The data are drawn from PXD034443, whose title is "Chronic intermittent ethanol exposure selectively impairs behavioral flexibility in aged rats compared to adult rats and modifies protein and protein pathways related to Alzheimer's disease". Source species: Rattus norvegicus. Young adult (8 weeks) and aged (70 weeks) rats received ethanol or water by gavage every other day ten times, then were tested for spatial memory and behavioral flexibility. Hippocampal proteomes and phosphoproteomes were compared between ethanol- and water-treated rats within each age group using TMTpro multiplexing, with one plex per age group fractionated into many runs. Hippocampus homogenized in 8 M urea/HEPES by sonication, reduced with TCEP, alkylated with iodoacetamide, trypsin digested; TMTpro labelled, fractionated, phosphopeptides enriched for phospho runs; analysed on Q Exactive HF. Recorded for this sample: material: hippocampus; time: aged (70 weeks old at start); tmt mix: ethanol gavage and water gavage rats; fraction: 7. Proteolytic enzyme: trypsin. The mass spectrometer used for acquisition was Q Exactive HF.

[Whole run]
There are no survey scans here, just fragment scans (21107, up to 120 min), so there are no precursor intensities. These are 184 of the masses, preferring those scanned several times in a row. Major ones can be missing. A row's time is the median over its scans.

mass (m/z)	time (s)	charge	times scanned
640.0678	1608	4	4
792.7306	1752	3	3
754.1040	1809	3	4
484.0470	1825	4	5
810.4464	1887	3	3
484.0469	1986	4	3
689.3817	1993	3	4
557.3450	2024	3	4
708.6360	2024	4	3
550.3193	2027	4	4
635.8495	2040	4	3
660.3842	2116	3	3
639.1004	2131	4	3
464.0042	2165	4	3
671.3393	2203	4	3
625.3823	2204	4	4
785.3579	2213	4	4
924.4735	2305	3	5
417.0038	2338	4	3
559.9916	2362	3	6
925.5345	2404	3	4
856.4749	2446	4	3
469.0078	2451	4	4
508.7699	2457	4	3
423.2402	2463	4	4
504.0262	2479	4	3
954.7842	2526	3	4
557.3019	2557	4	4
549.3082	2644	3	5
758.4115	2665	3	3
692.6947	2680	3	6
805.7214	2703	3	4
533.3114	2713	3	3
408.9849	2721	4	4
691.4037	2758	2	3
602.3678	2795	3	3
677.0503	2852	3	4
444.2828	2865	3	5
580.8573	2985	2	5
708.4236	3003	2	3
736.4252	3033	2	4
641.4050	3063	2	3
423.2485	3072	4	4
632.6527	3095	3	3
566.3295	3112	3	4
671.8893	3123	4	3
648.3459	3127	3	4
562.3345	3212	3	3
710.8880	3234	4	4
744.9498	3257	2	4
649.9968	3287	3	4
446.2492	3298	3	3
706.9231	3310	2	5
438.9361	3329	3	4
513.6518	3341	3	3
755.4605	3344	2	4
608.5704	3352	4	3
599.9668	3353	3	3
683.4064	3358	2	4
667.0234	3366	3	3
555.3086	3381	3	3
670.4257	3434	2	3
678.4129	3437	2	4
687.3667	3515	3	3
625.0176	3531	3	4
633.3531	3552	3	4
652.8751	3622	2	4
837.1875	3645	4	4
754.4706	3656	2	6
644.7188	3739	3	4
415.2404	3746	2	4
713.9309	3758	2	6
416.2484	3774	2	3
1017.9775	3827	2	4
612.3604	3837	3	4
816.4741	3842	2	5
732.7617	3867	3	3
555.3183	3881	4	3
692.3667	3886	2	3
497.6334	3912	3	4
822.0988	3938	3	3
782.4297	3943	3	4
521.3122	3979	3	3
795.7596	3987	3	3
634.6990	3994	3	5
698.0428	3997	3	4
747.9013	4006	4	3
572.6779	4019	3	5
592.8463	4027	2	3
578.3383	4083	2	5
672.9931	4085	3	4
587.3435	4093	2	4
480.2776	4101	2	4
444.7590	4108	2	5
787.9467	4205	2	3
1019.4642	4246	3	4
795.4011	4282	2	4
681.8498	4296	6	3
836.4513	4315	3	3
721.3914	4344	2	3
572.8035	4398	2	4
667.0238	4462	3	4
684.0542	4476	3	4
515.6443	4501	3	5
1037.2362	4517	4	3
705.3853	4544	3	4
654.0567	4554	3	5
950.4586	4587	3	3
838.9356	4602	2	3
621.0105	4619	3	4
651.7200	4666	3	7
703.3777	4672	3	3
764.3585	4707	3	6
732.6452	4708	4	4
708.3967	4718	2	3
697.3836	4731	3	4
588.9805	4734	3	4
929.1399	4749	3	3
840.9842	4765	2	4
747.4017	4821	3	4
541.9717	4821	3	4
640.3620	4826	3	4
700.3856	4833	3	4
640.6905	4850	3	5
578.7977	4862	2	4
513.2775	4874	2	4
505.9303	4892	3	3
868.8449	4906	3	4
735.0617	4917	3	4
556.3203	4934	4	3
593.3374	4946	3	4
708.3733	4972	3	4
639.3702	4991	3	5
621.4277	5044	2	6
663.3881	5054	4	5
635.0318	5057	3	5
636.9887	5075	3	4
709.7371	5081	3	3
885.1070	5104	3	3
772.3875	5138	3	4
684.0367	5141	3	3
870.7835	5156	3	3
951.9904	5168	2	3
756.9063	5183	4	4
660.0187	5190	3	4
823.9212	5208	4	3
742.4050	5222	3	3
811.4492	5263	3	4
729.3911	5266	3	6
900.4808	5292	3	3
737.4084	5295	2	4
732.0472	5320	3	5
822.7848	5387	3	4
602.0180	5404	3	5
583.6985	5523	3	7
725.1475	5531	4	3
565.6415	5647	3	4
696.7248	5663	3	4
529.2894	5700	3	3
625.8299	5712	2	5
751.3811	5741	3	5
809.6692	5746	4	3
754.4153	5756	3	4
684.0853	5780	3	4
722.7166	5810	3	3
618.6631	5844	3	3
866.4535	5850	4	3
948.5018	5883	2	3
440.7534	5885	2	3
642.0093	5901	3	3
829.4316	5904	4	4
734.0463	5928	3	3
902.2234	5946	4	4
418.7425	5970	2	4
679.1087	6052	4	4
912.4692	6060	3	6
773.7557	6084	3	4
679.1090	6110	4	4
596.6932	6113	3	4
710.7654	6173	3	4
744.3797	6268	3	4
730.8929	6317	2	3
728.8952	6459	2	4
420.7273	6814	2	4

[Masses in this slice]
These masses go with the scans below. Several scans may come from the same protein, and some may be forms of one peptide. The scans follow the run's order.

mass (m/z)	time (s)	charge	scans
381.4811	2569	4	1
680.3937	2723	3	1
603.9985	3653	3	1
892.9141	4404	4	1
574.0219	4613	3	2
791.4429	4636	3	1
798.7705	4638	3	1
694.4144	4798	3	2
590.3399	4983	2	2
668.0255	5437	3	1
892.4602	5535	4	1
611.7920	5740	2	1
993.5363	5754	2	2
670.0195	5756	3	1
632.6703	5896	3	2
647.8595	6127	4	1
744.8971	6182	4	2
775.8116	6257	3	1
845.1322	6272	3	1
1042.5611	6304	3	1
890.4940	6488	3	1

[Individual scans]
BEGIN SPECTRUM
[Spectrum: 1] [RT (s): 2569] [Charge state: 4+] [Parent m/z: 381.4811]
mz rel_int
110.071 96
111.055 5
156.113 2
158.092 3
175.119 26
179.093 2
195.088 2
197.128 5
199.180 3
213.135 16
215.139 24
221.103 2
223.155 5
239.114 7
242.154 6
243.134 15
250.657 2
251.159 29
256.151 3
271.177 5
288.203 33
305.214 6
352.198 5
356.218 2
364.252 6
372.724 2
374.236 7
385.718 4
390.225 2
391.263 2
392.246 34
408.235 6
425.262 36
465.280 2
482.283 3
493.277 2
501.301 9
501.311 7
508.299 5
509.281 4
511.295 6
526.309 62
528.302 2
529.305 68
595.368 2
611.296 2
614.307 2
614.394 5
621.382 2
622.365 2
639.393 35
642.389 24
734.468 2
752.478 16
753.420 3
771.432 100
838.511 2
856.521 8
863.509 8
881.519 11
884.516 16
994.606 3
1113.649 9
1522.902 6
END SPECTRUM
Assigned peaks: 175.119 [y1 +R], 288.203 [y2 +L], 425.262 [y3 +H], 213.135 [y3(2+)], 526.309 [y4 +T], 639.393 [y5 +I], 752.478 [y6 +I], 881.519 [y7 +E], 994.606 [y8 +L], 392.246 [b1 +(+304.21)-S], 529.305 [b2 +H], 642.389 [b3 +L], 771.432 [b4 +E], 884.516 [b5 +I], 158.092 [y1-NH3], 271.177 [y2-NH3], 408.235 [y3-NH3], 508.299 [y4-H2O], 509.281 [y4-NH3], 621.382 [y5-H2O], 622.365 [y5-NH3], 734.468 [y6-H2O], 863.509 [y7-H2O], 1113.649 [y9-H2O], 511.295 [b2-H2O], 256.151 [b2-H2O(2+)], 753.420 [b4-H2O], 364.252 [a1], 501.311 [a2], 614.394 [a3], 856.521 [a5], 1522.902 [prec], 197.128 [IT-H2O internal], 215.139 [IT internal], 221.103 [TH-H2O internal], 239.114 [TH internal], 243.134 [LE internal], 352.198 [ITH internal], 356.218 [LEI internal], 465.280 [IITH internal], 493.277 [HLEI internal], 110.071 [imm(H)], 305.214 [cleaved tag]
Peptide call: (+304.21)-SHLEIITHLR
Estimated confidence: 99%
Alternative assignments: none found
Source protein: LETM1 domain containing 1 (Letmd1, B0K026)

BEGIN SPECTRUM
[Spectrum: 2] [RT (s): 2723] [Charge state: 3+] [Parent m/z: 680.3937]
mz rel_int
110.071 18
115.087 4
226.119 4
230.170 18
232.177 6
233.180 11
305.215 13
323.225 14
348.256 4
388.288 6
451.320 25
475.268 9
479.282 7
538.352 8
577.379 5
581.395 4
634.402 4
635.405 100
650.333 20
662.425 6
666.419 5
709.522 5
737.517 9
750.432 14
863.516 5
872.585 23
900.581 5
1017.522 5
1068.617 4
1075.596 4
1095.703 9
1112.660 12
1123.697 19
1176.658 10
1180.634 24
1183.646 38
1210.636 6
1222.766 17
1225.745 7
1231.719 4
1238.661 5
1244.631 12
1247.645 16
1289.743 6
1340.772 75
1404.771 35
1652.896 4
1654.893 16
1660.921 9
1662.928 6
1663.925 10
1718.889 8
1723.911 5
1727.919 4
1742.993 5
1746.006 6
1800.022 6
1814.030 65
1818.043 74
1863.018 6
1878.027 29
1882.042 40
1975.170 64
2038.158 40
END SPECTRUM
Assigned peaks: 451.320 [y1 +K(+304.21)], 538.352 [y2 +S], 635.405 [y3 +P], 750.432 [y4 +D], 863.516 [y5 +L], 737.517 [b1 +(+304.21)-K(+304.21)], 900.581 [b2 +Y], 1176.658 [b4 +M(+15.99)E], 1289.743 [b5 +L], 1404.771 [b6 +D], 1075.596 [y7-CH4SO], 1238.661 [y8-CH4SO], 1112.660 [b4-CH4SO], 1225.745 [b5-CH4SO], 1340.772 [b6-CH4SO], 709.522 [a1], 872.585 [a2], 305.215 [cleaved tag]
Peptide call: (+304.21)-K(+304.21)YM(+15.99)ELDPSK(+304.21)
Estimated confidence: 99%
Alternative assignments: none found
Source protein: RAS protein activator like 1 (Rasal1, D3ZHY9)

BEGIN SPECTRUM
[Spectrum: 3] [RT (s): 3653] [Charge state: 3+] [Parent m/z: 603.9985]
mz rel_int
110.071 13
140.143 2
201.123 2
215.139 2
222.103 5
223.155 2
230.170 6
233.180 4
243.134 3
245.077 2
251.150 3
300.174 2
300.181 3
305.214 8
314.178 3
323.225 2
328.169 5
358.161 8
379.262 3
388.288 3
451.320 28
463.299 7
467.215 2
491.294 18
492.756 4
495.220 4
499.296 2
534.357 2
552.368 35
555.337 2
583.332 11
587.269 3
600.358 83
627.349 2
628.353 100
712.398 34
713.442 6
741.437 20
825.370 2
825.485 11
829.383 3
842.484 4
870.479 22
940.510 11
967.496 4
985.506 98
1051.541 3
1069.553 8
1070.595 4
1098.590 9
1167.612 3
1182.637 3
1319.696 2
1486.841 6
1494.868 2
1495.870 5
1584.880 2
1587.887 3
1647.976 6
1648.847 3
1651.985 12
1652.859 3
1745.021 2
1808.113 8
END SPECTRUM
Assigned peaks: 451.320 [y1 +K(+304.21)], 552.368 [y2 +T], 712.398 [y3 +C(+57.02)], 825.485 [y4 +L], 940.510 [y5 +D], 1069.553 [y6 +E], 1182.637 [y7 +L], 1319.696 [y8 +H], 491.294 [b1 +(+304.21)-W], 628.353 [b2 +H], 741.437 [b3 +L], 870.479 [b4 +E], 985.506 [b5 +D], 1098.590 [b6 +L], 534.357 [y2-H2O], 1051.541 [y6-H2O], 967.496 [b5-H2O], 463.299 [a1], 600.358 [a2], 713.442 [a3], 842.484 [a4], 1070.595 [a6], 215.139 [LE-CO internal], 223.155 [HL-CO internal], 243.134 [LE internal], 245.077 [ED internal], 251.150 [HL internal], 358.161 [LED internal], 495.220 [HLED internal], 110.071 [imm(H)], 305.214 [cleaved tag]
Peptide call: (+304.21)-WHLEDLC(+57.02)TK(+304.21)
Estimated confidence: 99%
Alternative assignments: none found
Source protein: LETM1 domain containing 1 (Letmd1, B0K026)

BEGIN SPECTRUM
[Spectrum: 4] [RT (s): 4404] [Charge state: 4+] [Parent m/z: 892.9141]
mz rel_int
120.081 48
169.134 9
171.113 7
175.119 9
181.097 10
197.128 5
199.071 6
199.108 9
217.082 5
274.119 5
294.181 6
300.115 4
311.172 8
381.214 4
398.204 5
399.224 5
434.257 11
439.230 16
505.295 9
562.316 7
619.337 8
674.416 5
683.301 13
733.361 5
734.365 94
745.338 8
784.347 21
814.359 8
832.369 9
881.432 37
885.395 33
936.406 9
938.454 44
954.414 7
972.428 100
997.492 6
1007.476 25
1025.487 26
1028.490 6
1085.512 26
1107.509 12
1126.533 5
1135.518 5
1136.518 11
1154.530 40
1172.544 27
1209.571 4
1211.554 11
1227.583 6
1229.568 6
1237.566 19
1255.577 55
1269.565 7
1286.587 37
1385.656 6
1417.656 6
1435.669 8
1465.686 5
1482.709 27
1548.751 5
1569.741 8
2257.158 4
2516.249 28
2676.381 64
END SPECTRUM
Assigned peaks: 175.119 [y1 +R], 439.230 [y3 +TY], 683.301 [y5 +ED], 784.347 [y6 +T], 885.395 [y7 +T], 972.428 [y8 +S], 1085.512 [y9 +L], 1172.544 [y10 +S], 1286.587 [y11 +N], 1385.656 [y12 +V], 1482.709 [y13 +P], 1569.741 [y14 +S], 434.257 [b1 +(+304.21)-E], 505.295 [b2 +A], 562.316 [b3 +G], 619.337 [b4 +G], 734.365 [b5 +D], 881.432 [b6 +F], 938.454 [b7 +G], 1025.487 [b8 +S], 1154.530 [b9 +E], 1255.577 [b10 +T], 954.414 [y8-H2O], 1269.565 [y11-NH3], 1465.686 [y13-NH3], 1007.476 [b8-H2O], 1136.518 [b9-H2O], 1237.566 [b10-H2O], 1435.669 [b12-H2O], 1548.751 [b13-H2O], 997.492 [a8], 1126.533 [a9], 1227.583 [a10], 169.134 [PV-CO internal], 171.113 [TP-CO internal], 181.097 [TP-H2O internal], 197.128 [PV internal], 199.071 [SE-H2O internal], 199.108 [TP internal], 217.082 [SE internal], 311.172 [PVN internal], 398.204 [SPVN internal], 399.224 [PTLS internal], 120.081 [imm(F)]
Peptide call: (+304.21)-EAGGDFGSETPTLSSSGDSPVNSLSTTEDTYR
Estimated confidence: 99%
Alternative assignments: none found
Source protein: Protein TANC1 (Tanc1, Q6F6B3)

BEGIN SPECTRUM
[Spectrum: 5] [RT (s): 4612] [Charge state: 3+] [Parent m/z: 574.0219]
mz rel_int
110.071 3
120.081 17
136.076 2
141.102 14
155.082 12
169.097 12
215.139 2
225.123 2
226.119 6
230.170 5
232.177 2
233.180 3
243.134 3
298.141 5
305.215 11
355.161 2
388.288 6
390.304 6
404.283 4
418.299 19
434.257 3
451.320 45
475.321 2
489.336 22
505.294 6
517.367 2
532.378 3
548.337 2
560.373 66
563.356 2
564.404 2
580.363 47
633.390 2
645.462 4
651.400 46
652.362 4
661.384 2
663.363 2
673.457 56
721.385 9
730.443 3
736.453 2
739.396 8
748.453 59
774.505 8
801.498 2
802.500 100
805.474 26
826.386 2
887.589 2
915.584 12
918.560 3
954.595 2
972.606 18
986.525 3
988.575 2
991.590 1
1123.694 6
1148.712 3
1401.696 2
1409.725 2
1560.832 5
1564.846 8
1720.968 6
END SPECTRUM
Assigned peaks: 451.320 [y1 +K(+304.21)], 580.363 [y2 +E], 651.400 [y3 +A], 748.453 [y4 +P], 805.474 [y5 +G], 918.560 [y6 +L], 418.299 [b1 +(+304.21)-I], 489.336 [b2 +A], 560.373 [b3 +A], 673.457 [b4 +L], 802.500 [b5 +E], 915.584 [b6 +L], 972.606 [b7 +G], 633.390 [y3-H2O], 730.443 [y4-H2O], 954.595 [b7-H2O], 390.304 [a1], 532.378 [a3], 645.462 [a4], 774.505 [a5], 887.589 [a6], 141.102 [PA-CO internal], 155.082 [GP internal], 169.097 [PA internal], 215.139 [LE-CO internal], 225.123 [LE-H2O internal], 226.119 [GPA internal], 243.134 [LE internal], 298.141 [PAE internal], 355.161 [GPAE internal], 305.215 [cleaved tag]
Peptide call: (+304.21)-IAALELGPAEK(+304.21)
Estimated confidence: 99%
Alternative assignments: none found
Source protein: Rap1 GTPase-GDP dissociation stimulator 1 (Rap1gds1, A0A0G2K1D2)

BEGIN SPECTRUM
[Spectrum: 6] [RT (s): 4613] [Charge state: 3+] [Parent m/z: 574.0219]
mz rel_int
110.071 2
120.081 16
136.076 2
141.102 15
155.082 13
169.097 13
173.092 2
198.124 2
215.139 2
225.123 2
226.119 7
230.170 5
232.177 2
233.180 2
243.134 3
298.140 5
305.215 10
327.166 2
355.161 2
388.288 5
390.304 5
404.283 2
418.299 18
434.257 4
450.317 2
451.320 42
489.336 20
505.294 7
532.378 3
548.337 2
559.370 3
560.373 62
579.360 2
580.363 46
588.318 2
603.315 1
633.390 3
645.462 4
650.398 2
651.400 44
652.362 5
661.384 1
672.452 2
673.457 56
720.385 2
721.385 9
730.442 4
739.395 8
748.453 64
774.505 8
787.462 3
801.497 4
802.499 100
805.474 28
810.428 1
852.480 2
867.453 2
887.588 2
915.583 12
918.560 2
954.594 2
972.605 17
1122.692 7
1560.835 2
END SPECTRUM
Same precursor as scan 5 and at about the same time. The peaks in common include that scan's b6, b7, y1, y2, y3, y4, y5 and y6.
Assigned peaks: 451.320 [y1 +K(+304.21)], 580.363 [y2 +E], 651.400 [y3 +A], 748.453 [y4 +P], 805.474 [y5 +G], 918.560 [y6 +L], 418.299 [b1 +(+304.21)-I], 489.336 [b2 +A], 560.373 [b3 +A], 673.457 [b4 +L], 802.499 [b5 +E], 915.583 [b6 +L], 972.605 [b7 +G], 633.390 [y3-H2O], 730.442 [y4-H2O], 787.462 [y5-H2O], 954.594 [b7-H2O], 1122.692 [b9-H2O], 390.304 [a1], 532.378 [a3], 645.462 [a4], 774.505 [a5], 887.588 [a6], 141.102 [PA-CO internal], 155.082 [GP internal], 169.097 [PA internal], 215.139 [LE-CO internal], 225.123 [LE-H2O internal], 226.119 [GPA internal], 243.134 [LE internal], 298.140 [PAE internal], 355.161 [GPAE internal], 305.215 [cleaved tag]
Peptide call: (+304.21)-IAALELGPAEK(+304.21)
Estimated confidence: 99%
Alternative assignments: none found
Source protein: Rap1 GTPase-GDP dissociation stimulator 1 (Rap1gds1, A0A0G2K1D2)

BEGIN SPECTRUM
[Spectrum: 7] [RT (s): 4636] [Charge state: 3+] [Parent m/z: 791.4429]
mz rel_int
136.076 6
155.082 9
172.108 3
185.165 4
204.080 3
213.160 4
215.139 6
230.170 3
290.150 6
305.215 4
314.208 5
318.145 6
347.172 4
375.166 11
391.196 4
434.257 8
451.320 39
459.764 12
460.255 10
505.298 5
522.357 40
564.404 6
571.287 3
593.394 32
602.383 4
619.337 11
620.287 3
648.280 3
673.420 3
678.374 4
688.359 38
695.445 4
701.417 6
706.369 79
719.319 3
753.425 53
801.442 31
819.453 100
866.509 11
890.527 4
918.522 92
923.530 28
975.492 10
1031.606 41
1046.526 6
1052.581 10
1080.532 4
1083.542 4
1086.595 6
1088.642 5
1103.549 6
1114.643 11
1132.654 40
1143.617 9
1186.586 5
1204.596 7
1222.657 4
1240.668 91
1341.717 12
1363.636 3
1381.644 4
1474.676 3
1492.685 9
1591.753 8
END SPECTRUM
Assigned peaks: 451.320 [y1 +K(+304.21)], 522.357 [y2 +A], 593.394 [y3 +A], 753.425 [y4 +C(+57.02)], 866.509 [y5 +L], 923.530 [y6 +G], 1086.595 [y7 +Y], 1143.617 [y8 +G], 1240.668 [y9 +P], 1341.717 [y10 +T], 434.257 [b1 +(+304.21)-E], 505.298 [b2 +A], 619.337 [b3 +N], 706.369 [b4 +S], 819.453 [b5 +I], 918.522 [b6 +V], 1031.606 [b7 +I], 1132.654 [b8 +T], 688.359 [b4-H2O], 801.442 [b5-H2O], 1114.643 [b8-H2O], 678.374 [a4], 890.527 [a6], 155.082 [PG internal], 185.165 [IV-CO internal], 213.160 [IV internal], 215.139 [IT internal], 314.208 [VIT internal], 318.145 [PGY internal], 375.166 [PGYG internal], 391.196 [GYGL internal], 648.280 [PGYGLC(+57.02) internal], 136.076 [imm(Y)], 305.215 [cleaved tag]
Peptide call: (+304.21)-EANSIVITPGYGLC(+57.02)AAK(+304.21)
Estimated confidence: 99%
Alternative assignments: none found
Source protein: proton-translocating NAD(P)(+) transhydrogenase (Nnt, A0A8I6A0P0)

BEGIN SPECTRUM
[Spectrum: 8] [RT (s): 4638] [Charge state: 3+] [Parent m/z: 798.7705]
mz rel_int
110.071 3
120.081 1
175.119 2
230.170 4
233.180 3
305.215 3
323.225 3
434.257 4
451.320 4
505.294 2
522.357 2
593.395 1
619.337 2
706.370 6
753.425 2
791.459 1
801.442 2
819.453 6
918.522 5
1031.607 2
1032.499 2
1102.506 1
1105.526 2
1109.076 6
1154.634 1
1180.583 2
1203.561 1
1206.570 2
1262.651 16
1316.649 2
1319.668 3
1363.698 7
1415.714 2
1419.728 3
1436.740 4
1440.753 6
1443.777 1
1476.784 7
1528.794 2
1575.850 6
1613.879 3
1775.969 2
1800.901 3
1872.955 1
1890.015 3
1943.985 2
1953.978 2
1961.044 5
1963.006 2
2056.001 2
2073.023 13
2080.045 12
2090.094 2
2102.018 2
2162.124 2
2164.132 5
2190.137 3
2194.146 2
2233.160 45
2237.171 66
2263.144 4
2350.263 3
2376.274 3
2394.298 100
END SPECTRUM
Assigned peaks: none made
Peptide call: unassigned

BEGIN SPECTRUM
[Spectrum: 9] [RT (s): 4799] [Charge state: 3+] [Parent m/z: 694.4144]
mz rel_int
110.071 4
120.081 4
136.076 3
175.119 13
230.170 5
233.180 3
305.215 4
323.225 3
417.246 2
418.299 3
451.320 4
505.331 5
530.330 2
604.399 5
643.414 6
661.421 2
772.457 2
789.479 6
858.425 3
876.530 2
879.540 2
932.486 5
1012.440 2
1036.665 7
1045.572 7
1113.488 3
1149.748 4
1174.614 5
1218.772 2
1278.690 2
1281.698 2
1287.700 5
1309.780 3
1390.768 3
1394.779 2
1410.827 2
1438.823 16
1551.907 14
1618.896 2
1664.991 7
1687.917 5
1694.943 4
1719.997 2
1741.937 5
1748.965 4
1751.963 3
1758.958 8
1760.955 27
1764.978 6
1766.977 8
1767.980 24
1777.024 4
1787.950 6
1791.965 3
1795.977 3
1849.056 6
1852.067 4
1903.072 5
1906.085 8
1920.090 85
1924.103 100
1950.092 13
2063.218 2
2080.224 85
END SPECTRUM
Assigned peaks: 175.119 [y1 +R], 417.246 [y3 +LE], 530.330 [y4 +L], 643.414 [y5 +L], 772.457 [y6 +E], 932.486 [y7 +C(+57.02)], 1045.572 [y8 +I], 1174.614 [y9 +E], 1287.700 [y10 +L], 1719.997 [y11 +K(+304.21)], 1036.665 [b4], 1149.748 [b5 +I], 1309.780 [b6 +C(+57.02)], 1438.823 [b7 +E], 1551.907 [b8 +L], 1664.991 [b9 +L], 1410.827 [a7], 305.215 [cleaved tag]
Peptide call: (+304.21)-GK(+304.21)LEIC(+57.02)ELLLER
Estimated confidence: 99%
Alternative assignments: none found
Source protein: Protein TANC1 (Tanc1, Q6F6B3)

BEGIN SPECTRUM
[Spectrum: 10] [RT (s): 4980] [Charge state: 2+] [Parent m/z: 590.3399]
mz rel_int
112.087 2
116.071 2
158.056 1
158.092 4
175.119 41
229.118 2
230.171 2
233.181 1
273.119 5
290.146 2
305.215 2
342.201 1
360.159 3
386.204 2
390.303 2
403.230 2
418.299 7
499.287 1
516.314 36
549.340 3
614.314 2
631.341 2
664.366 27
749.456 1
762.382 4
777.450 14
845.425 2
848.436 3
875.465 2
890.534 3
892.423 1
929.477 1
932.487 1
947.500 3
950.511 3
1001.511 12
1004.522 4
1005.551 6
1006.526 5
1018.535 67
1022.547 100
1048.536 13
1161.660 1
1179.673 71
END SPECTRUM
Assigned peaks: 175.119 [y1 +R], 290.146 [y2 +D], 403.230 [y3 +L], 516.314 [y4 +L], 631.341 [y5 +D], 762.382 [y6 +M], 418.299 [b1 +(+304.21)-L], 549.340 [b2 +M], 664.366 [b3 +D], 777.450 [b4 +L], 890.534 [b5 +L], 158.092 [y1-NH3], 273.119 [y2-NH3], 386.204 [y3-NH3], 499.287 [y4-NH3], 614.314 [y5-NH3], 390.303 [a1], 749.456 [a4], 1179.673 [prec], 342.201 [DLL internal], 360.159 [MDL internal], 112.087 [imm(R-NH3)], 305.215 [cleaved tag]
Peptide call: (+304.21)-LMDLLDR
Estimated confidence: 99%
Alternative assignments: none found
Source protein: Rap1 GTPase-GDP dissociation stimulator 1 (Rap1gds1, A0A0G2K1D2)

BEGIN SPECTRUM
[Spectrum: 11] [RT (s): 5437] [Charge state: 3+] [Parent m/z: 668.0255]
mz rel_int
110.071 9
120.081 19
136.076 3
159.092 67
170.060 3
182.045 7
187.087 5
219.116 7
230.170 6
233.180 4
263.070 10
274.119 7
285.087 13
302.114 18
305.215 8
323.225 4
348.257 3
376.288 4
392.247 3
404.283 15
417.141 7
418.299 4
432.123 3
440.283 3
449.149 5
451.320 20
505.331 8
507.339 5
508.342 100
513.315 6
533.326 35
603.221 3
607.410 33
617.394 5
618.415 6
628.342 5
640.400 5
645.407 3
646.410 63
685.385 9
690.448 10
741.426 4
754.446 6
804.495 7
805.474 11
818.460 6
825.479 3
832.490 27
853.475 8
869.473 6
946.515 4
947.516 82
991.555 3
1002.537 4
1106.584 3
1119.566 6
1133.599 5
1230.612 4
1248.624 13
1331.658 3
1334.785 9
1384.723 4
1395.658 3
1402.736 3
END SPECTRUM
Assigned peaks: 451.320 [y1 +K(+304.21)], 508.342 [y2 +G], 607.410 [y3 +V], 754.446 [y4 +M(+15.99)], 869.473 [y5 +D], 404.283 [b1 +(+304.21)-V], 533.326 [b2 +E], 646.410 [b3 +L], 832.490 [b4 +W], 947.516 [b5 +D], 1133.599 [b6 +W], 1248.624 [b7 +D], 1395.658 [b8 +M(+15.99)], 690.448 [y4-CH4SO], 805.474 [y5-CH4SO], 991.555 [y6-CH4SO], 1106.584 [y7-CH4SO], 1230.612 [b7-H2O], 1331.658 [b8-CH4SO], 376.288 [a1], 505.331 [a2], 618.415 [a3], 804.495 [a4], 263.070 [DM(+15.99) internal], 274.119 [WD-CO internal], 302.114 [WD internal], 417.141 [DWD internal], 449.149 [WDM(+15.99) internal], 603.221 [WDWD internal], 159.092 [imm(W)], 305.215 [cleaved tag]
Peptide call: (+304.21)-VELWDWDM(+15.99)VGK(+304.21)
Estimated confidence: 99%
Alternative assignments: none found
Source protein: RAS protein activator like 1 (Rasal1, D3ZHY9)

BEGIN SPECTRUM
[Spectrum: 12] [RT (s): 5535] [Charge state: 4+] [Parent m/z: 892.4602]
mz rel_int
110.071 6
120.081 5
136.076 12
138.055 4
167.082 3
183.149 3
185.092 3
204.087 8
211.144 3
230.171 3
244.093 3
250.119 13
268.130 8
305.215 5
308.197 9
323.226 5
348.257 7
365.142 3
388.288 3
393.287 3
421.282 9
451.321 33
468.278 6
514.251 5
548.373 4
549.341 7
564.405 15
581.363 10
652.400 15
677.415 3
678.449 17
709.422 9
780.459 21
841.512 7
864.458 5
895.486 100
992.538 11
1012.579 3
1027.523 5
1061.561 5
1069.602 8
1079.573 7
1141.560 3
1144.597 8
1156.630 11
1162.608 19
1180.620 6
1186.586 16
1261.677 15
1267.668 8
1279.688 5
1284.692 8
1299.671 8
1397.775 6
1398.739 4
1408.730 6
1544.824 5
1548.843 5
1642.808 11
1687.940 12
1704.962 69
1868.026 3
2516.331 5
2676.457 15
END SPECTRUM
Assigned peaks: 451.321 [y1 +K(+304.21)], 564.405 [y2 +L], 678.449 [y3 +N], 841.512 [y4 +Y], 1012.579 [y6 +GN], 1069.602 [y7 +G], 1156.630 [y8 +S], 1284.692 [y9 +Q], 1397.775 [y10 +I], 1704.962 [y13 +PPI], 1868.026 [y14 +Y], 468.278 [b1 +(+304.21)-Y], 581.363 [b2 +L], 652.400 [b3 +A], 709.422 [b4 +G], 780.459 [b5 +A], 895.486 [b6 +D], 992.538 [b7 +P], 1079.573 [b8 +S], 1180.620 [b9 +T], 1279.688 [b10 +V], 1408.730 [b11 +E], 1267.668 [y9-NH3], 1687.940 [y13-NH3], 1061.561 [b8-H2O], 1162.608 [b9-H2O], 1261.677 [b10-H2O], 167.082 [PS-H2O internal], 183.149 [PI-CO internal], 185.092 [PS internal], 211.144 [PI internal], 244.093 [GAD internal], 308.197 [PPI internal], 421.282 [PPII internal], 514.251 [PSTVE internal], 549.341 [PPIIQ internal], 136.076 [imm(Y)], 305.215 [cleaved tag]
Peptide call: (+304.21)-YLAGADPSTVEMC(+57.02)YPPIIQSGGNYNLK(+304.21)
Estimated confidence: 99%
Alternative assignments: none found
Source protein: FACT complex subunit (Supt16h, D4A4J0)

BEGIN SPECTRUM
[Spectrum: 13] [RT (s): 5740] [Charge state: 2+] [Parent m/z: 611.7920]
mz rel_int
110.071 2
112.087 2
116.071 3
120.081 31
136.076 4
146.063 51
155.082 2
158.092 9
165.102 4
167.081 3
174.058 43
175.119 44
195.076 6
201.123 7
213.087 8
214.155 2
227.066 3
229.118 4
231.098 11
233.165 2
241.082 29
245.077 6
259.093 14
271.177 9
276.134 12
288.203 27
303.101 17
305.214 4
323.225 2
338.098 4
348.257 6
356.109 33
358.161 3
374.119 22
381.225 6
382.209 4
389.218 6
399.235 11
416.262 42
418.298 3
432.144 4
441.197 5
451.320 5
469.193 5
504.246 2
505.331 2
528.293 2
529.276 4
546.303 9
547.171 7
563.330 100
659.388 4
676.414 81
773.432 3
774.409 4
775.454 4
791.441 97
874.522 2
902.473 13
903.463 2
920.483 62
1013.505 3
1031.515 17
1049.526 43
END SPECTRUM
Assigned peaks: 175.119 [y1 +R], 288.203 [y2 +L], 416.262 [y3 +Q], 563.330 [y4 +F], 676.414 [y5 +L], 791.441 [y6 +D], 920.483 [y7 +E], 1049.526 [y8 +E], 174.058 [b1 +(+42.01)-M], 303.101 [b2 +E], 432.144 [b3 +E], 547.171 [b4 +D], 158.092 [y1-NH3], 271.177 [y2-NH3], 399.235 [y3-NH3], 546.303 [y4-NH3], 659.388 [y5-NH3], 773.432 [y6-H2O], 774.409 [y6-NH3], 902.473 [y7-H2O], 903.463 [y7-NH3], 1031.515 [y8-H2O], 146.063 [a1], 201.123 [DL-CO internal], 227.066 [ED-H2O internal], 229.118 [DL internal], 231.098 [EE-CO internal], 241.082 [EE-H2O internal], 245.077 [ED internal], 259.093 [EE internal], 276.134 [FQ internal], 356.109 [EED-H2O internal], 358.161 [EDL internal], 374.119 [EED internal], 389.218 [LFQ internal], 504.246 [DLFQ internal], 112.087 [imm(R-NH3)], 120.081 [imm(F)]
Peptide call: (+42.01)-MEEDLFQLR
Estimated confidence: 99%
Alternative assignments: none found
Source protein: Synaptic vesicle 2-related protein (Svop, Q9Z2I7)

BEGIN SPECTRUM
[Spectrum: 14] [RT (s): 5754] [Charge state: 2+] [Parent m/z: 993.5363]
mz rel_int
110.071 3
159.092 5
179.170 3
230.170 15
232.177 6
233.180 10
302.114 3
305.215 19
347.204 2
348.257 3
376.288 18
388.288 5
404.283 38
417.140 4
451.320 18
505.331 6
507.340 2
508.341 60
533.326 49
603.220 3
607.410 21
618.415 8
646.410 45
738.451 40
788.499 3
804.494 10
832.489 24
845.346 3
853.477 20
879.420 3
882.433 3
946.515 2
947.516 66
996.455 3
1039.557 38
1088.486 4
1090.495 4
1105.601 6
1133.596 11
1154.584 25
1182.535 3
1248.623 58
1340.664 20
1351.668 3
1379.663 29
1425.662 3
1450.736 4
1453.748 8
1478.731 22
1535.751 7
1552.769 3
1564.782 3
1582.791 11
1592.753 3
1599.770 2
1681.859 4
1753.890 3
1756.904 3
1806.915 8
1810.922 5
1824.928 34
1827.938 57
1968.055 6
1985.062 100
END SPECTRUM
Relative to scan 11, this peptide measures about 16.00 Da lighter. Shared peaks include that scan's b3, b4, b5, b6, b7, y1, y2 and y3. Moved by the same mass: scan 11's b8 to 1379.663, y4 to 738.451, y5 to 853.477.
Assigned peaks: 451.320 [y1 +K(+304.21)], 508.341 [y2 +G], 607.410 [y3 +V], 738.451 [y4 +M], 853.477 [y5 +D], 1039.557 [y6 +W], 1154.584 [y7 +D], 1340.664 [y8 +W], 1453.748 [y9 +L], 1582.791 [y10 +E], 404.283 [b1 +(+304.21)-V], 533.326 [b2 +E], 646.410 [b3 +L], 832.489 [b4 +W], 947.516 [b5 +D], 1133.596 [b6 +W], 1248.623 [b7 +D], 1379.663 [b8 +M], 1478.731 [b9 +V], 1535.751 [b10 +G], 1564.782 [y10-H2O], 376.288 [a1], 505.331 [a2], 618.415 [a3], 804.494 [a4], 1105.601 [a6], 1351.668 [a8], 1450.736 [a9], 302.114 [WD internal], 417.140 [DWD internal], 603.220 [WDWD internal], 159.092 [imm(W)], 305.215 [cleaved tag]
Peptide call: (+304.21)-VELWDWDMVGK(+304.21)
Estimated confidence: 99%
Alternative assignments: none found
Source protein: RAS protein activator like 1 (Rasal1, D3ZHY9)

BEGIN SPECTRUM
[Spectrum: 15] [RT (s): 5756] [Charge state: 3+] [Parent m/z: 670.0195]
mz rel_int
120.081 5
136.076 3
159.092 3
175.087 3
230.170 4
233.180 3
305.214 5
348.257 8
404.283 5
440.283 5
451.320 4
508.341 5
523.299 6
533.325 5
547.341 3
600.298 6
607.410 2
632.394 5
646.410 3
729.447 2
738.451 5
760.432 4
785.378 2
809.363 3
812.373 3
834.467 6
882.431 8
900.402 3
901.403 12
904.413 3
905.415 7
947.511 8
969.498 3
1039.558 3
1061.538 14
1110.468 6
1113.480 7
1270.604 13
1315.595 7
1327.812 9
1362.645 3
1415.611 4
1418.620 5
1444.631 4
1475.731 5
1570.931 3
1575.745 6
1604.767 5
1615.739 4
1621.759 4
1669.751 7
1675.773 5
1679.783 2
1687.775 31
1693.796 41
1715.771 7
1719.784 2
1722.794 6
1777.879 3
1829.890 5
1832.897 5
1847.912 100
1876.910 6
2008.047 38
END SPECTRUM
Relative to scan 14, the neutral mass is about 21.98 Da heavier. Shared peaks include that scan's b1, b2, b3, b5, y1, y2, y3 and y4. Shifted by that mass: scan 14's b7 to 1270.604, y6 to 1061.538, y8 to 1362.645, y9 to 1475.731, y10 to 1604.767.
Assigned peaks: 451.320 [y1 +K(+304.21)], 508.341 [y2 +G], 607.410 [y3 +V], 738.451 [y4 +M], 1061.538 [y6 +WD(+21.98)], 1362.645 [y8 +WD], 1475.731 [y9 +L], 1604.767 [y10 +E], 404.283 [b1 +(+304.21)-V], 533.325 [b2 +E], 646.410 [b3 +L], 947.511 [b5 +WD], 1270.604 [b7 +WD(+21.98)], 2008.047 [prec], 159.092 [imm(W)], 305.214 [cleaved tag]
Peptide call: (+304.21)-VELWDWDMVGK(+304.21) with a sodium ion in place of a proton (+21.982 Da) (unlocalised)
Estimated confidence: 90%
Alternative assignments: none found
Source protein: RAS protein activator like 1 (Rasal1, D3ZHY9)

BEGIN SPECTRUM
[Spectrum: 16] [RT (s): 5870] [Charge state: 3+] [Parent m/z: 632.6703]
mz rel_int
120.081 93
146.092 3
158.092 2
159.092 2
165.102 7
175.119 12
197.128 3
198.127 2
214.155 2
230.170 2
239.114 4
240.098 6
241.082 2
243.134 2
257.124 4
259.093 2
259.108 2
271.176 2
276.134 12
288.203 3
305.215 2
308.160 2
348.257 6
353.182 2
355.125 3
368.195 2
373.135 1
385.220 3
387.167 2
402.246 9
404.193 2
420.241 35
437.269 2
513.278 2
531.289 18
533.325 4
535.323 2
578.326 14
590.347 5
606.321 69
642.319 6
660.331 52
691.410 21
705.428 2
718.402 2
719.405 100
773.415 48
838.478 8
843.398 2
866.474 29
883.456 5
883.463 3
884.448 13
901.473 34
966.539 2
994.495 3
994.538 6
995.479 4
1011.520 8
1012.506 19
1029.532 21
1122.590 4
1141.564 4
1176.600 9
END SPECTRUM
Assigned peaks: 175.119 [y1 +R], 288.203 [y2 +L], 402.246 [y3 +N], 531.289 [y4 +E], 660.331 [y5 +E], 773.415 [y6 +I], 901.473 [y7 +Q], 1029.532 [y8 +Q], 1176.600 [y9 +F], 420.241 [b1 +(+304.21)-D], 606.321 [b2 +W], 719.405 [b3 +L], 866.474 [b4 +F], 994.538 [b5 +Q], 1122.590 [b6 +Q], 158.092 [y1-NH3], 271.176 [y2-NH3], 385.220 [y3-NH3], 513.278 [y4-H2O], 642.319 [y5-H2O], 883.463 [y7-H2O], 884.448 [y7-NH3], 1011.520 [y8-H2O], 1012.506 [y8-NH3], 578.326 [a2], 691.410 [a3], 838.478 [a4], 966.539 [a5], 241.082 [EE-H2O internal], 243.134 [IE internal], 257.124 [QQ internal], 259.093 [EE internal], 276.134 [FQ internal], 355.125 [EEN-H2O internal], 373.135 [EEN internal], 404.193 [FQQ internal], 120.081 [imm(F)], 159.092 [imm(W)], 305.215 [cleaved tag]
Peptide call: (+304.21)-DWLFQQIEENLR picked at isotope +1
Estimated confidence: 99%
Alternative assignments: none found
Source protein: Protein TANC1 (Tanc1, Q6F6B3)

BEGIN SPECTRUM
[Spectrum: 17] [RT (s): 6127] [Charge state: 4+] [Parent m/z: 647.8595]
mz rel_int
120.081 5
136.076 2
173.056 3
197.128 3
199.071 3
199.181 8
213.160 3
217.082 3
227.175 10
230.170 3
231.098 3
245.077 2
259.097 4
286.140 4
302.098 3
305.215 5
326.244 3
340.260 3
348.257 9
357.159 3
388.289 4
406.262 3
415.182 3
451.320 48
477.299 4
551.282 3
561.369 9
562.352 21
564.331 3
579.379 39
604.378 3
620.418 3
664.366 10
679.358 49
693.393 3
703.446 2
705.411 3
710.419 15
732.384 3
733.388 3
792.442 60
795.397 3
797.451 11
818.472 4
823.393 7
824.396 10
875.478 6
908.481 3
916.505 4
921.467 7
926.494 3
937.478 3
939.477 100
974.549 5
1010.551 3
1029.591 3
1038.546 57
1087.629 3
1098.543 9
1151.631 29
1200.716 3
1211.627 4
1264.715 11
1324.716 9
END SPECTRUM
Assigned peaks: 451.320 [y1 +K(+304.21)], 579.379 [y2 +Q], 710.419 [y3 +M], 797.451 [y4 +S], 926.494 [y5 +E], 1098.543 [y7 +GD], 1211.627 [y8 +L], 1324.716 [y9 +L], 406.262 [b1 +(+304.21)-T], 477.299 [b2 +A], 564.331 [b3 +S], 679.358 [b4 +D], 792.442 [b5 +L], 939.477 [b6 +M(+15.99)], 1038.546 [b7 +V], 1151.631 [b8 +L], 1264.715 [b9 +L], 561.369 [y2-H2O], 562.352 [y2-NH3], 693.393 [y3-NH3], 908.481 [y5-H2O], 875.478 [b6-CH4SO], 921.467 [b6-H2O], 974.549 [b7-CH4SO], 1087.629 [b8-CH4SO], 1200.716 [b9-CH4SO], 1010.551 [a7], 173.056 [GD internal], 199.071 [ES-H2O internal], 199.181 [LL-CO internal], 213.160 [VL internal], 217.082 [ES internal], 227.175 [LL internal], 245.077 [DE internal], 286.140 [LGD internal], 302.098 [GDE internal], 326.244 [VLL internal], 340.260 [LLL internal], 415.182 [LGDE internal], 305.215 [cleaved tag]
Peptide call: (+304.21)-TASDLM(+15.99)VLLLLGDESMQK(+304.21)
Estimated confidence: 99%
Alternative assignments: none found
Source protein: Rap1 GTPase-GDP dissociation stimulator 1 (Rap1gds1, A0A0G2K1D2)

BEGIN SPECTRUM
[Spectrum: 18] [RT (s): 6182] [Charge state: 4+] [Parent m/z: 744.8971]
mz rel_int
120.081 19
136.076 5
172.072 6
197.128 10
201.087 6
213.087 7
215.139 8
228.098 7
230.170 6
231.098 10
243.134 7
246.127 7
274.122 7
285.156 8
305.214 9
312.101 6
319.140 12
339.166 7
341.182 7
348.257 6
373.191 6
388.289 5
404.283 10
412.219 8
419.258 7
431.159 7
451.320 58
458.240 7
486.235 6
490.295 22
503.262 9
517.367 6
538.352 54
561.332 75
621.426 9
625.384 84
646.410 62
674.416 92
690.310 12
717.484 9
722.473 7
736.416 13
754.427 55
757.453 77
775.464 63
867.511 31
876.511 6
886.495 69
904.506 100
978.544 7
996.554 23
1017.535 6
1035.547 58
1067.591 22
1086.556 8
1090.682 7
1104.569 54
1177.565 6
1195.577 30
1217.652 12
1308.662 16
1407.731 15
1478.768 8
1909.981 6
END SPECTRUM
Assigned peaks: 451.320 [y1 +K(+304.21)], 538.352 [y2 +S], 625.384 [y3 +S], 754.427 [y4 +E], 867.511 [y5 +L], 996.554 [y6 +E], 1067.591 [y7 +A], 419.258 [b1 +(+304.21)-N], 490.295 [b2 +A], 561.332 [b3 +A], 674.416 [b4 +L], 775.464 [b5 +T], 904.506 [b6 +E], 1035.547 [b7 +M], 1195.577 [b8 +C(+57.02)], 1308.662 [b9 +L], 1407.731 [b10 +V], 1478.768 [b11 +A], 1909.981 [b15], 736.416 [y4-H2O], 978.544 [y6-H2O], 757.453 [b5-H2O], 886.495 [b6-H2O], 1017.535 [b7-H2O], 1177.565 [b8-H2O], 876.511 [a6], 172.072 [GN internal], 197.128 [LT-H2O internal], 201.087 [AE internal], 213.087 [TE-H2O internal], 215.139 [LT internal], 231.098 [TE internal], 243.134 [EL internal], 246.127 [C(+57.02)L-CO internal], 274.122 [C(+57.02)L internal], 285.156 [GNL internal], 319.140 [FGN internal], 373.191 [C(+57.02)LV internal], 120.081 [imm(F)], 305.214 [cleaved tag]
Peptide call: (+304.21)-NAALTEMC(+57.02)LVAFGNLAELESSK(+304.21)
Estimated confidence: 99%
Alternative assignments: none found
Source protein: Rap1 GTPase-GDP dissociation stimulator 1 (Rap1gds1, A0A0G2K1D2)

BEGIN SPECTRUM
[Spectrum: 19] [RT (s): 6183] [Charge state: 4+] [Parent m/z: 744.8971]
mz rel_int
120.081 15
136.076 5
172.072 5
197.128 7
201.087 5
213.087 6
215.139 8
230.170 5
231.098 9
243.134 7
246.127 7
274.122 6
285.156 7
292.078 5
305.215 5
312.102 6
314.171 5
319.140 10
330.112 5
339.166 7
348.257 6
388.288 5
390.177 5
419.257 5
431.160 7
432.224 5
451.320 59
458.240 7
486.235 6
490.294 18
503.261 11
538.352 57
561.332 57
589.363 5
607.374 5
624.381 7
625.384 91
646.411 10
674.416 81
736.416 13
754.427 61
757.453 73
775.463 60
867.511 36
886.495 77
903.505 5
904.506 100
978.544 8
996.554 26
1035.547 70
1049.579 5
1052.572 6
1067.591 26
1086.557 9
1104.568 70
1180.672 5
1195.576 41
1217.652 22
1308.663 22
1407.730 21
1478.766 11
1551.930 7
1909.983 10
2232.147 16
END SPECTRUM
The same precursor as scan 18 and at about the same time. Recurring here: scan 18's b15, y1, y2, y3, y4, y5, y6 and y7.
Assigned peaks: 451.320 [y1 +K(+304.21)], 538.352 [y2 +S], 625.384 [y3 +S], 754.427 [y4 +E], 867.511 [y5 +L], 996.554 [y6 +E], 1067.591 [y7 +A], 1180.672 [y8 +L], 419.257 [b1 +(+304.21)-N], 490.294 [b2 +A], 561.332 [b3 +A], 674.416 [b4 +L], 775.463 [b5 +T], 904.506 [b6 +E], 1035.547 [b7 +M], 1195.576 [b8 +C(+57.02)], 1308.663 [b9 +L], 1407.730 [b10 +V], 1478.766 [b11 +A], 1909.983 [b15], 607.374 [y3-H2O], 736.416 [y4-H2O], 978.544 [y6-H2O], 1049.579 [y7-H2O], 757.453 [b5-H2O], 886.495 [b6-H2O], 172.072 [GN internal], 197.128 [LT-H2O internal], 201.087 [AE internal], 213.087 [TE-H2O internal], 215.139 [LT internal], 231.098 [TE internal], 243.134 [EL internal], 246.127 [C(+57.02)L-CO internal], 274.122 [C(+57.02)L internal], 285.156 [GNL internal], 292.078 [MC(+57.02) internal], 314.171 [LAE internal], 319.140 [FGN internal], 390.177 [AFGN internal], 432.224 [FGNL internal], 120.081 [imm(F)], 305.215 [cleaved tag]
Peptide call: (+304.21)-NAALTEMC(+57.02)LVAFGNLAELESSK(+304.21)
Estimated confidence: 99%
Alternative assignments: none found
Source protein: Rap1 GTPase-GDP dissociation stimulator 1 (Rap1gds1, A0A0G2K1D2)

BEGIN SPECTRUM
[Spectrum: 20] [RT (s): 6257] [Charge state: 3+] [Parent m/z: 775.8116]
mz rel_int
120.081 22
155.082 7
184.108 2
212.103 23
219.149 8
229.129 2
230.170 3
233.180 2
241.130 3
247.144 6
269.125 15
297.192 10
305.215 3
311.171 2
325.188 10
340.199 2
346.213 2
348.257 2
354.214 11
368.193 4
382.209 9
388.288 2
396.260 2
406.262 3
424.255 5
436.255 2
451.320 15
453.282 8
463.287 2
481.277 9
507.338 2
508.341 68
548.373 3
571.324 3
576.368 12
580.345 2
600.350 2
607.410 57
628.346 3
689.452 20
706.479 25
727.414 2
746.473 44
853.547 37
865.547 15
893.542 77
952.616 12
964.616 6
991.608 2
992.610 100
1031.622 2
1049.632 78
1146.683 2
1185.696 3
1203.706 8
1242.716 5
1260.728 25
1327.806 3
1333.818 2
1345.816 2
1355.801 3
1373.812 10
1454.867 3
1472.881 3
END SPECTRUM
Assigned peaks: 451.320 [y1 +K(+304.21)], 508.341 [y2 +G], 607.410 [y3 +V], 706.479 [y4 +V], 853.547 [y5 +F], 952.616 [y6 +V], 1333.818 [y11], 406.262 [b1 +(+304.21)-T], 463.287 [b2 +G], 576.368 [b3 +L], 689.452 [b4 +L], 746.473 [b5 +G], 893.542 [b6 +F], 992.610 [b7 +V], 1049.632 [b8 +G], 1146.683 [b9 +P], 1203.706 [b10 +G], 1260.728 [b11 +G], 1373.812 [b12 +L], 1472.881 [b13 +V], 1031.622 [b8-H2O], 1185.696 [b10-H2O], 1242.716 [b11-H2O], 1355.801 [b12-H2O], 1454.867 [b13-H2O], 548.373 [a3], 865.547 [a6], 964.616 [a7], 1345.816 [a12], 155.082 [GP internal], 212.103 [GPG internal], 219.149 [FV-CO internal], 247.144 [FV internal], 269.125 [GPGG internal], 311.171 [VGPG internal], 325.188 [PGGL internal], 346.213 [VFV internal], 424.255 [PGGLV internal], 571.324 [PGGLVF internal], 120.081 [imm(F)], 305.215 [cleaved tag]
Peptide call: (+304.21)-TGLLGFVGPGGLVFVVGK(+304.21)
Estimated confidence: 99%
Alternative assignments: none found
Source protein: Disco-interacting protein 2 homolog C (Dip2c, D3ZZB0)

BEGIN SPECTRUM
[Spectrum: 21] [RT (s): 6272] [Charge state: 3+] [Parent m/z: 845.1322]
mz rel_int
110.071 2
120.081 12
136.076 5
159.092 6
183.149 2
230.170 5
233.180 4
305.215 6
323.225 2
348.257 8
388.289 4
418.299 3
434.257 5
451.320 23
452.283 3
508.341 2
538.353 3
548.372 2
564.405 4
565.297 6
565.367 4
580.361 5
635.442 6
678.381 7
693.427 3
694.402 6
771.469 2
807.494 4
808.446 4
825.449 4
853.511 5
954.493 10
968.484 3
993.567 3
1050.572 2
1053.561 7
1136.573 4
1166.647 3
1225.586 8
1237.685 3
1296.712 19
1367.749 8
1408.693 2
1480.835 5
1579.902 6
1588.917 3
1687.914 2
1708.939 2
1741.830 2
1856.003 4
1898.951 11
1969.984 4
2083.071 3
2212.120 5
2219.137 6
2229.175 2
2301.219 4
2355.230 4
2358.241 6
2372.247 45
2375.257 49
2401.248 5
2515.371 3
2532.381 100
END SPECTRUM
Assigned peaks: 451.320 [y1 +K(+304.21)], 564.405 [y2 +I], 635.442 [y3 +A], 1296.712 [y9], 1367.749 [y10 +A], 1480.835 [y11 +L], 1579.902 [y12 +V], 1708.939 [y13 +E], 1856.003 [y14 +F], 1050.572 [y16(2+) +MI], 434.257 [b1 +(+304.21)-E], 565.297 [b2 +M], 678.381 [b3 +I], 825.449 [b4 +F], 954.493 [b5 +E], 1053.561 [b6 +V], 1166.647 [b7 +L], 1237.685 [b8 +A], 1898.951 [b14], 1969.984 [b15 +A], 2083.071 [b16 +I], 120.081 [imm(F)], 305.215 [cleaved tag]
Peptide call: (+304.21)-EMIFEVLAPLAENDAIK(+304.21) with a sodium ion in place of a proton (+21.982 Da); the site is not settled
Estimated confidence: 90%
Alternative assignments: none found
Source protein: Rap1 GTPase-GDP dissociation stimulator 1 (Rap1gds1, A0A0G2K1D2)

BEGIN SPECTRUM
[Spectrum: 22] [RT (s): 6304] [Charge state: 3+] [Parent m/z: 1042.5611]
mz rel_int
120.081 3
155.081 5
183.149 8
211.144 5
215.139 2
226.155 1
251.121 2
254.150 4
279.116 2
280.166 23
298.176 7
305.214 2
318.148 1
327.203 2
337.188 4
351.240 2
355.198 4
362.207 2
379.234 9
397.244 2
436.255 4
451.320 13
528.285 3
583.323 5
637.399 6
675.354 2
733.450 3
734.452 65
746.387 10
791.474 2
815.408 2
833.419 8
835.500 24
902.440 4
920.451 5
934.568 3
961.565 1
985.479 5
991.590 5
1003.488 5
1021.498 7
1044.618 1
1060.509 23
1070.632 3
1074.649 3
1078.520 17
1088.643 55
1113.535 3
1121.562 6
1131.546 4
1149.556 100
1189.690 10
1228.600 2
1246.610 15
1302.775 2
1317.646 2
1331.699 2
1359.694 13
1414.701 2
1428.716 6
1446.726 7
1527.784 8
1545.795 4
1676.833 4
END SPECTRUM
Assigned peaks: 451.320 [y1 +K(+304.21)], 637.399 [y2 +W], 734.452 [y3 +P], 835.500 [y4 +T], 934.568 [y5 +V], 991.590 [y6 +G], 1088.643 [y7 +P], 1189.690 [y8 +T], 1302.775 [y9 +L], 436.255 [b1 +(+304.21)-M], 583.323 [b2 +F], 746.387 [b3 +Y], 833.419 [b4 +S], 920.451 [b5 +S], 1021.498 [b6 +T], 1078.520 [b7 +G], 1149.556 [b8 +A], 1246.610 [b9 +P], 1359.694 [b10 +I], 1446.726 [b11 +S], 1545.795 [b12 +V], 1676.833 [b13 +M], 1070.632 [y7-H2O], 815.408 [b4-H2O], 902.440 [b5-H2O], 1003.488 [b6-H2O], 1060.509 [b7-H2O], 1131.546 [b8-H2O], 1228.600 [b9-H2O], 1428.716 [b11-H2O], 1527.784 [b12-H2O], 1121.562 [a8], 1331.699 [a10], 155.081 [PG internal], 183.149 [PI-CO internal], 211.144 [PI internal], 215.139 [LT internal], 251.121 [MF-CO internal], 254.150 [PGV internal], 279.116 [MF internal], 280.166 [PIS-H2O internal], 298.176 [PIS internal], 318.148 [SVM internal], 355.198 [TPGV internal], 362.207 [FLT internal], 397.244 [PISV internal], 528.285 [PISVM internal], 675.354 [PISVMF internal], 120.081 [imm(F)], 305.214 [cleaved tag]
Peptide call: (+304.21)-MFYSSTGAPISVMFLTPGVTPWK(+304.21)
Estimated confidence: 99%
Alternative assignments: none found
Source protein: Acid sphingomyelinase-like phosphodiesterase (Smpdl3b, Q4V7D9)

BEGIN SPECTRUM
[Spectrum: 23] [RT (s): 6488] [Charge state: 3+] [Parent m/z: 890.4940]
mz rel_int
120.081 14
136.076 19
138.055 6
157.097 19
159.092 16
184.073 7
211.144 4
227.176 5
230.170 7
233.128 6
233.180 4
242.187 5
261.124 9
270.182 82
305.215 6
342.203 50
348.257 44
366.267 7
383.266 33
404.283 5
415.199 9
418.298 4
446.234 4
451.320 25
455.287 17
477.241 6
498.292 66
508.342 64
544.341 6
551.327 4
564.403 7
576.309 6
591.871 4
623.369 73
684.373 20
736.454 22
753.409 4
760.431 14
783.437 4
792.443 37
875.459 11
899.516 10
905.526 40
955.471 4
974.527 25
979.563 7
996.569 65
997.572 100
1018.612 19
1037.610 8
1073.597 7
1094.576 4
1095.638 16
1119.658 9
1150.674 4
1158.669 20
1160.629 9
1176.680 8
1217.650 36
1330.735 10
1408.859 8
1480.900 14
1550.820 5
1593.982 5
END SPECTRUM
Assigned peaks: 477.241 [y5], 576.309 [y6 +V], 760.431 [y8 +AI], 875.459 [y9 +D], 974.527 [y10 +V], 1073.597 [y11 +V], 1160.629 [y12 +S], 1217.650 [y13 +G], 1330.735 [y14 +L], 1550.820 [y16 +GY], 792.443 [b5], 905.526 [b6 +L], 1018.612 [b7 +L], 1119.658 [b8 +T], 1176.680 [b9 +G], 1158.669 [b9-H2O], 136.076 [imm(Y)], 305.215 [cleaved tag]
Peptide call: (+304.21)-ETSLGLLTGYLGSVVDAIVSSAGR
Estimated confidence: 99%
Alternative assignments: none found
Source protein: RAS protein activator like 1 (Rasal1, D3ZHY9)

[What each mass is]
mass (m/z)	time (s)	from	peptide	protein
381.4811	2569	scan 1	(+304.21)-SHLEIITHLR	Letmd1
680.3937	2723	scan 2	(+304.21)-K(+304.21)YM(+15.99)ELDPSK(+304.21)	Rasal1
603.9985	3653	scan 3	(+304.21)-WHLEDLC(+57.02)TK(+304.21)	Letmd1
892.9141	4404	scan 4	(+304.21)-EAGGDFGSETPTLSSSGDSPVNSLSTTEDTYR	Tanc1
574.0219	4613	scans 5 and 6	(+304.21)-IAALELGPAEK(+304.21)	Rap1gds1
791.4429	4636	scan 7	(+304.21)-EANSIVITPGYGLC(+57.02)AAK(+304.21)	Nnt
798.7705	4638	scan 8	unknown	-
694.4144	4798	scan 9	(+304.21)-GK(+304.21)LEIC(+57.02)ELLLER	Tanc1
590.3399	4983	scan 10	(+304.21)-LMDLLDR	Rap1gds1
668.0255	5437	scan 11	(+304.21)-VELWDWDM(+15.99)VGK(+304.21)	Rasal1
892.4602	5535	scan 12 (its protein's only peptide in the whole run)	(+304.21)-YLAGADPSTVEMC(+57.02)YPPIIQSGGNYNLK(+304.21)	Supt16h (rests on one peptide)
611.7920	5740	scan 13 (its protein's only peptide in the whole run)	(+42.01)-MEEDLFQLR	Svop (rests on one peptide)
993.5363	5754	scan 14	(+304.21)-VELWDWDMVGK(+304.21)	Rasal1
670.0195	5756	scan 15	(+304.21)-VELWDWDMVGK(+304.21) + a sodium ion in place of a proton (+21.982 Da) (site open)	Rasal1
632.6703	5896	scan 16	(+304.21)-DWLFQQIEENLR picked at isotope +1	Tanc1
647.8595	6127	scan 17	(+304.21)-TASDLM(+15.99)VLLLLGDESMQK(+304.21)	Rap1gds1
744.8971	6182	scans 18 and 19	(+304.21)-NAALTEMC(+57.02)LVAFGNLAELESSK(+304.21)	Rap1gds1
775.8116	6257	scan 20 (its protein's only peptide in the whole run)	(+304.21)-TGLLGFVGPGGLVFVVGK(+304.21)	Dip2c (rests on one peptide)
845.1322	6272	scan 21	(+304.21)-EMIFEVLAPLAENDAIK(+304.21) and a sodium ion in place of a proton (+21.982 Da), position not fixed by the fragments	Rap1gds1
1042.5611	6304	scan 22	(+304.21)-MFYSSTGAPISVMFLTPGVTPWK(+304.21)	Smpdl3b
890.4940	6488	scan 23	(+304.21)-ETSLGLLTGYLGSVVDAIVSSAGR	Rasal1

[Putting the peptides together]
- Scans 1 and 3: 2 peptides of LETM1 domain containing 1 (Letmd1, B0K026). These scans cover residues 190-199 and 212-220 of its 371 residues.
- Scans 2, 11, 14, 15 and 23: 3 peptides of RAS protein activator like 1 (Rasal1, D3ZHY9). These scans cover residues 198-208, 378-386 and 408-431 of its 801 residues.
- Scans 4, 9 and 16: 3 peptides of Protein TANC1 (Tanc1, Q6F6B3). These scans cover residues 19-50, 379-390 and 1080-1091 of its 1849 residues.
- Scans 5, 6, 10, 17, 18, 19 and 21: 5 peptides of Rap1 GTPase-GDP dissociation stimulator 1 (Rap1gds1, A0A0G2K1D2). These scans cover residues 195-216, 242-258, 291-308, 362-368 and 517-527 of its 607 residues.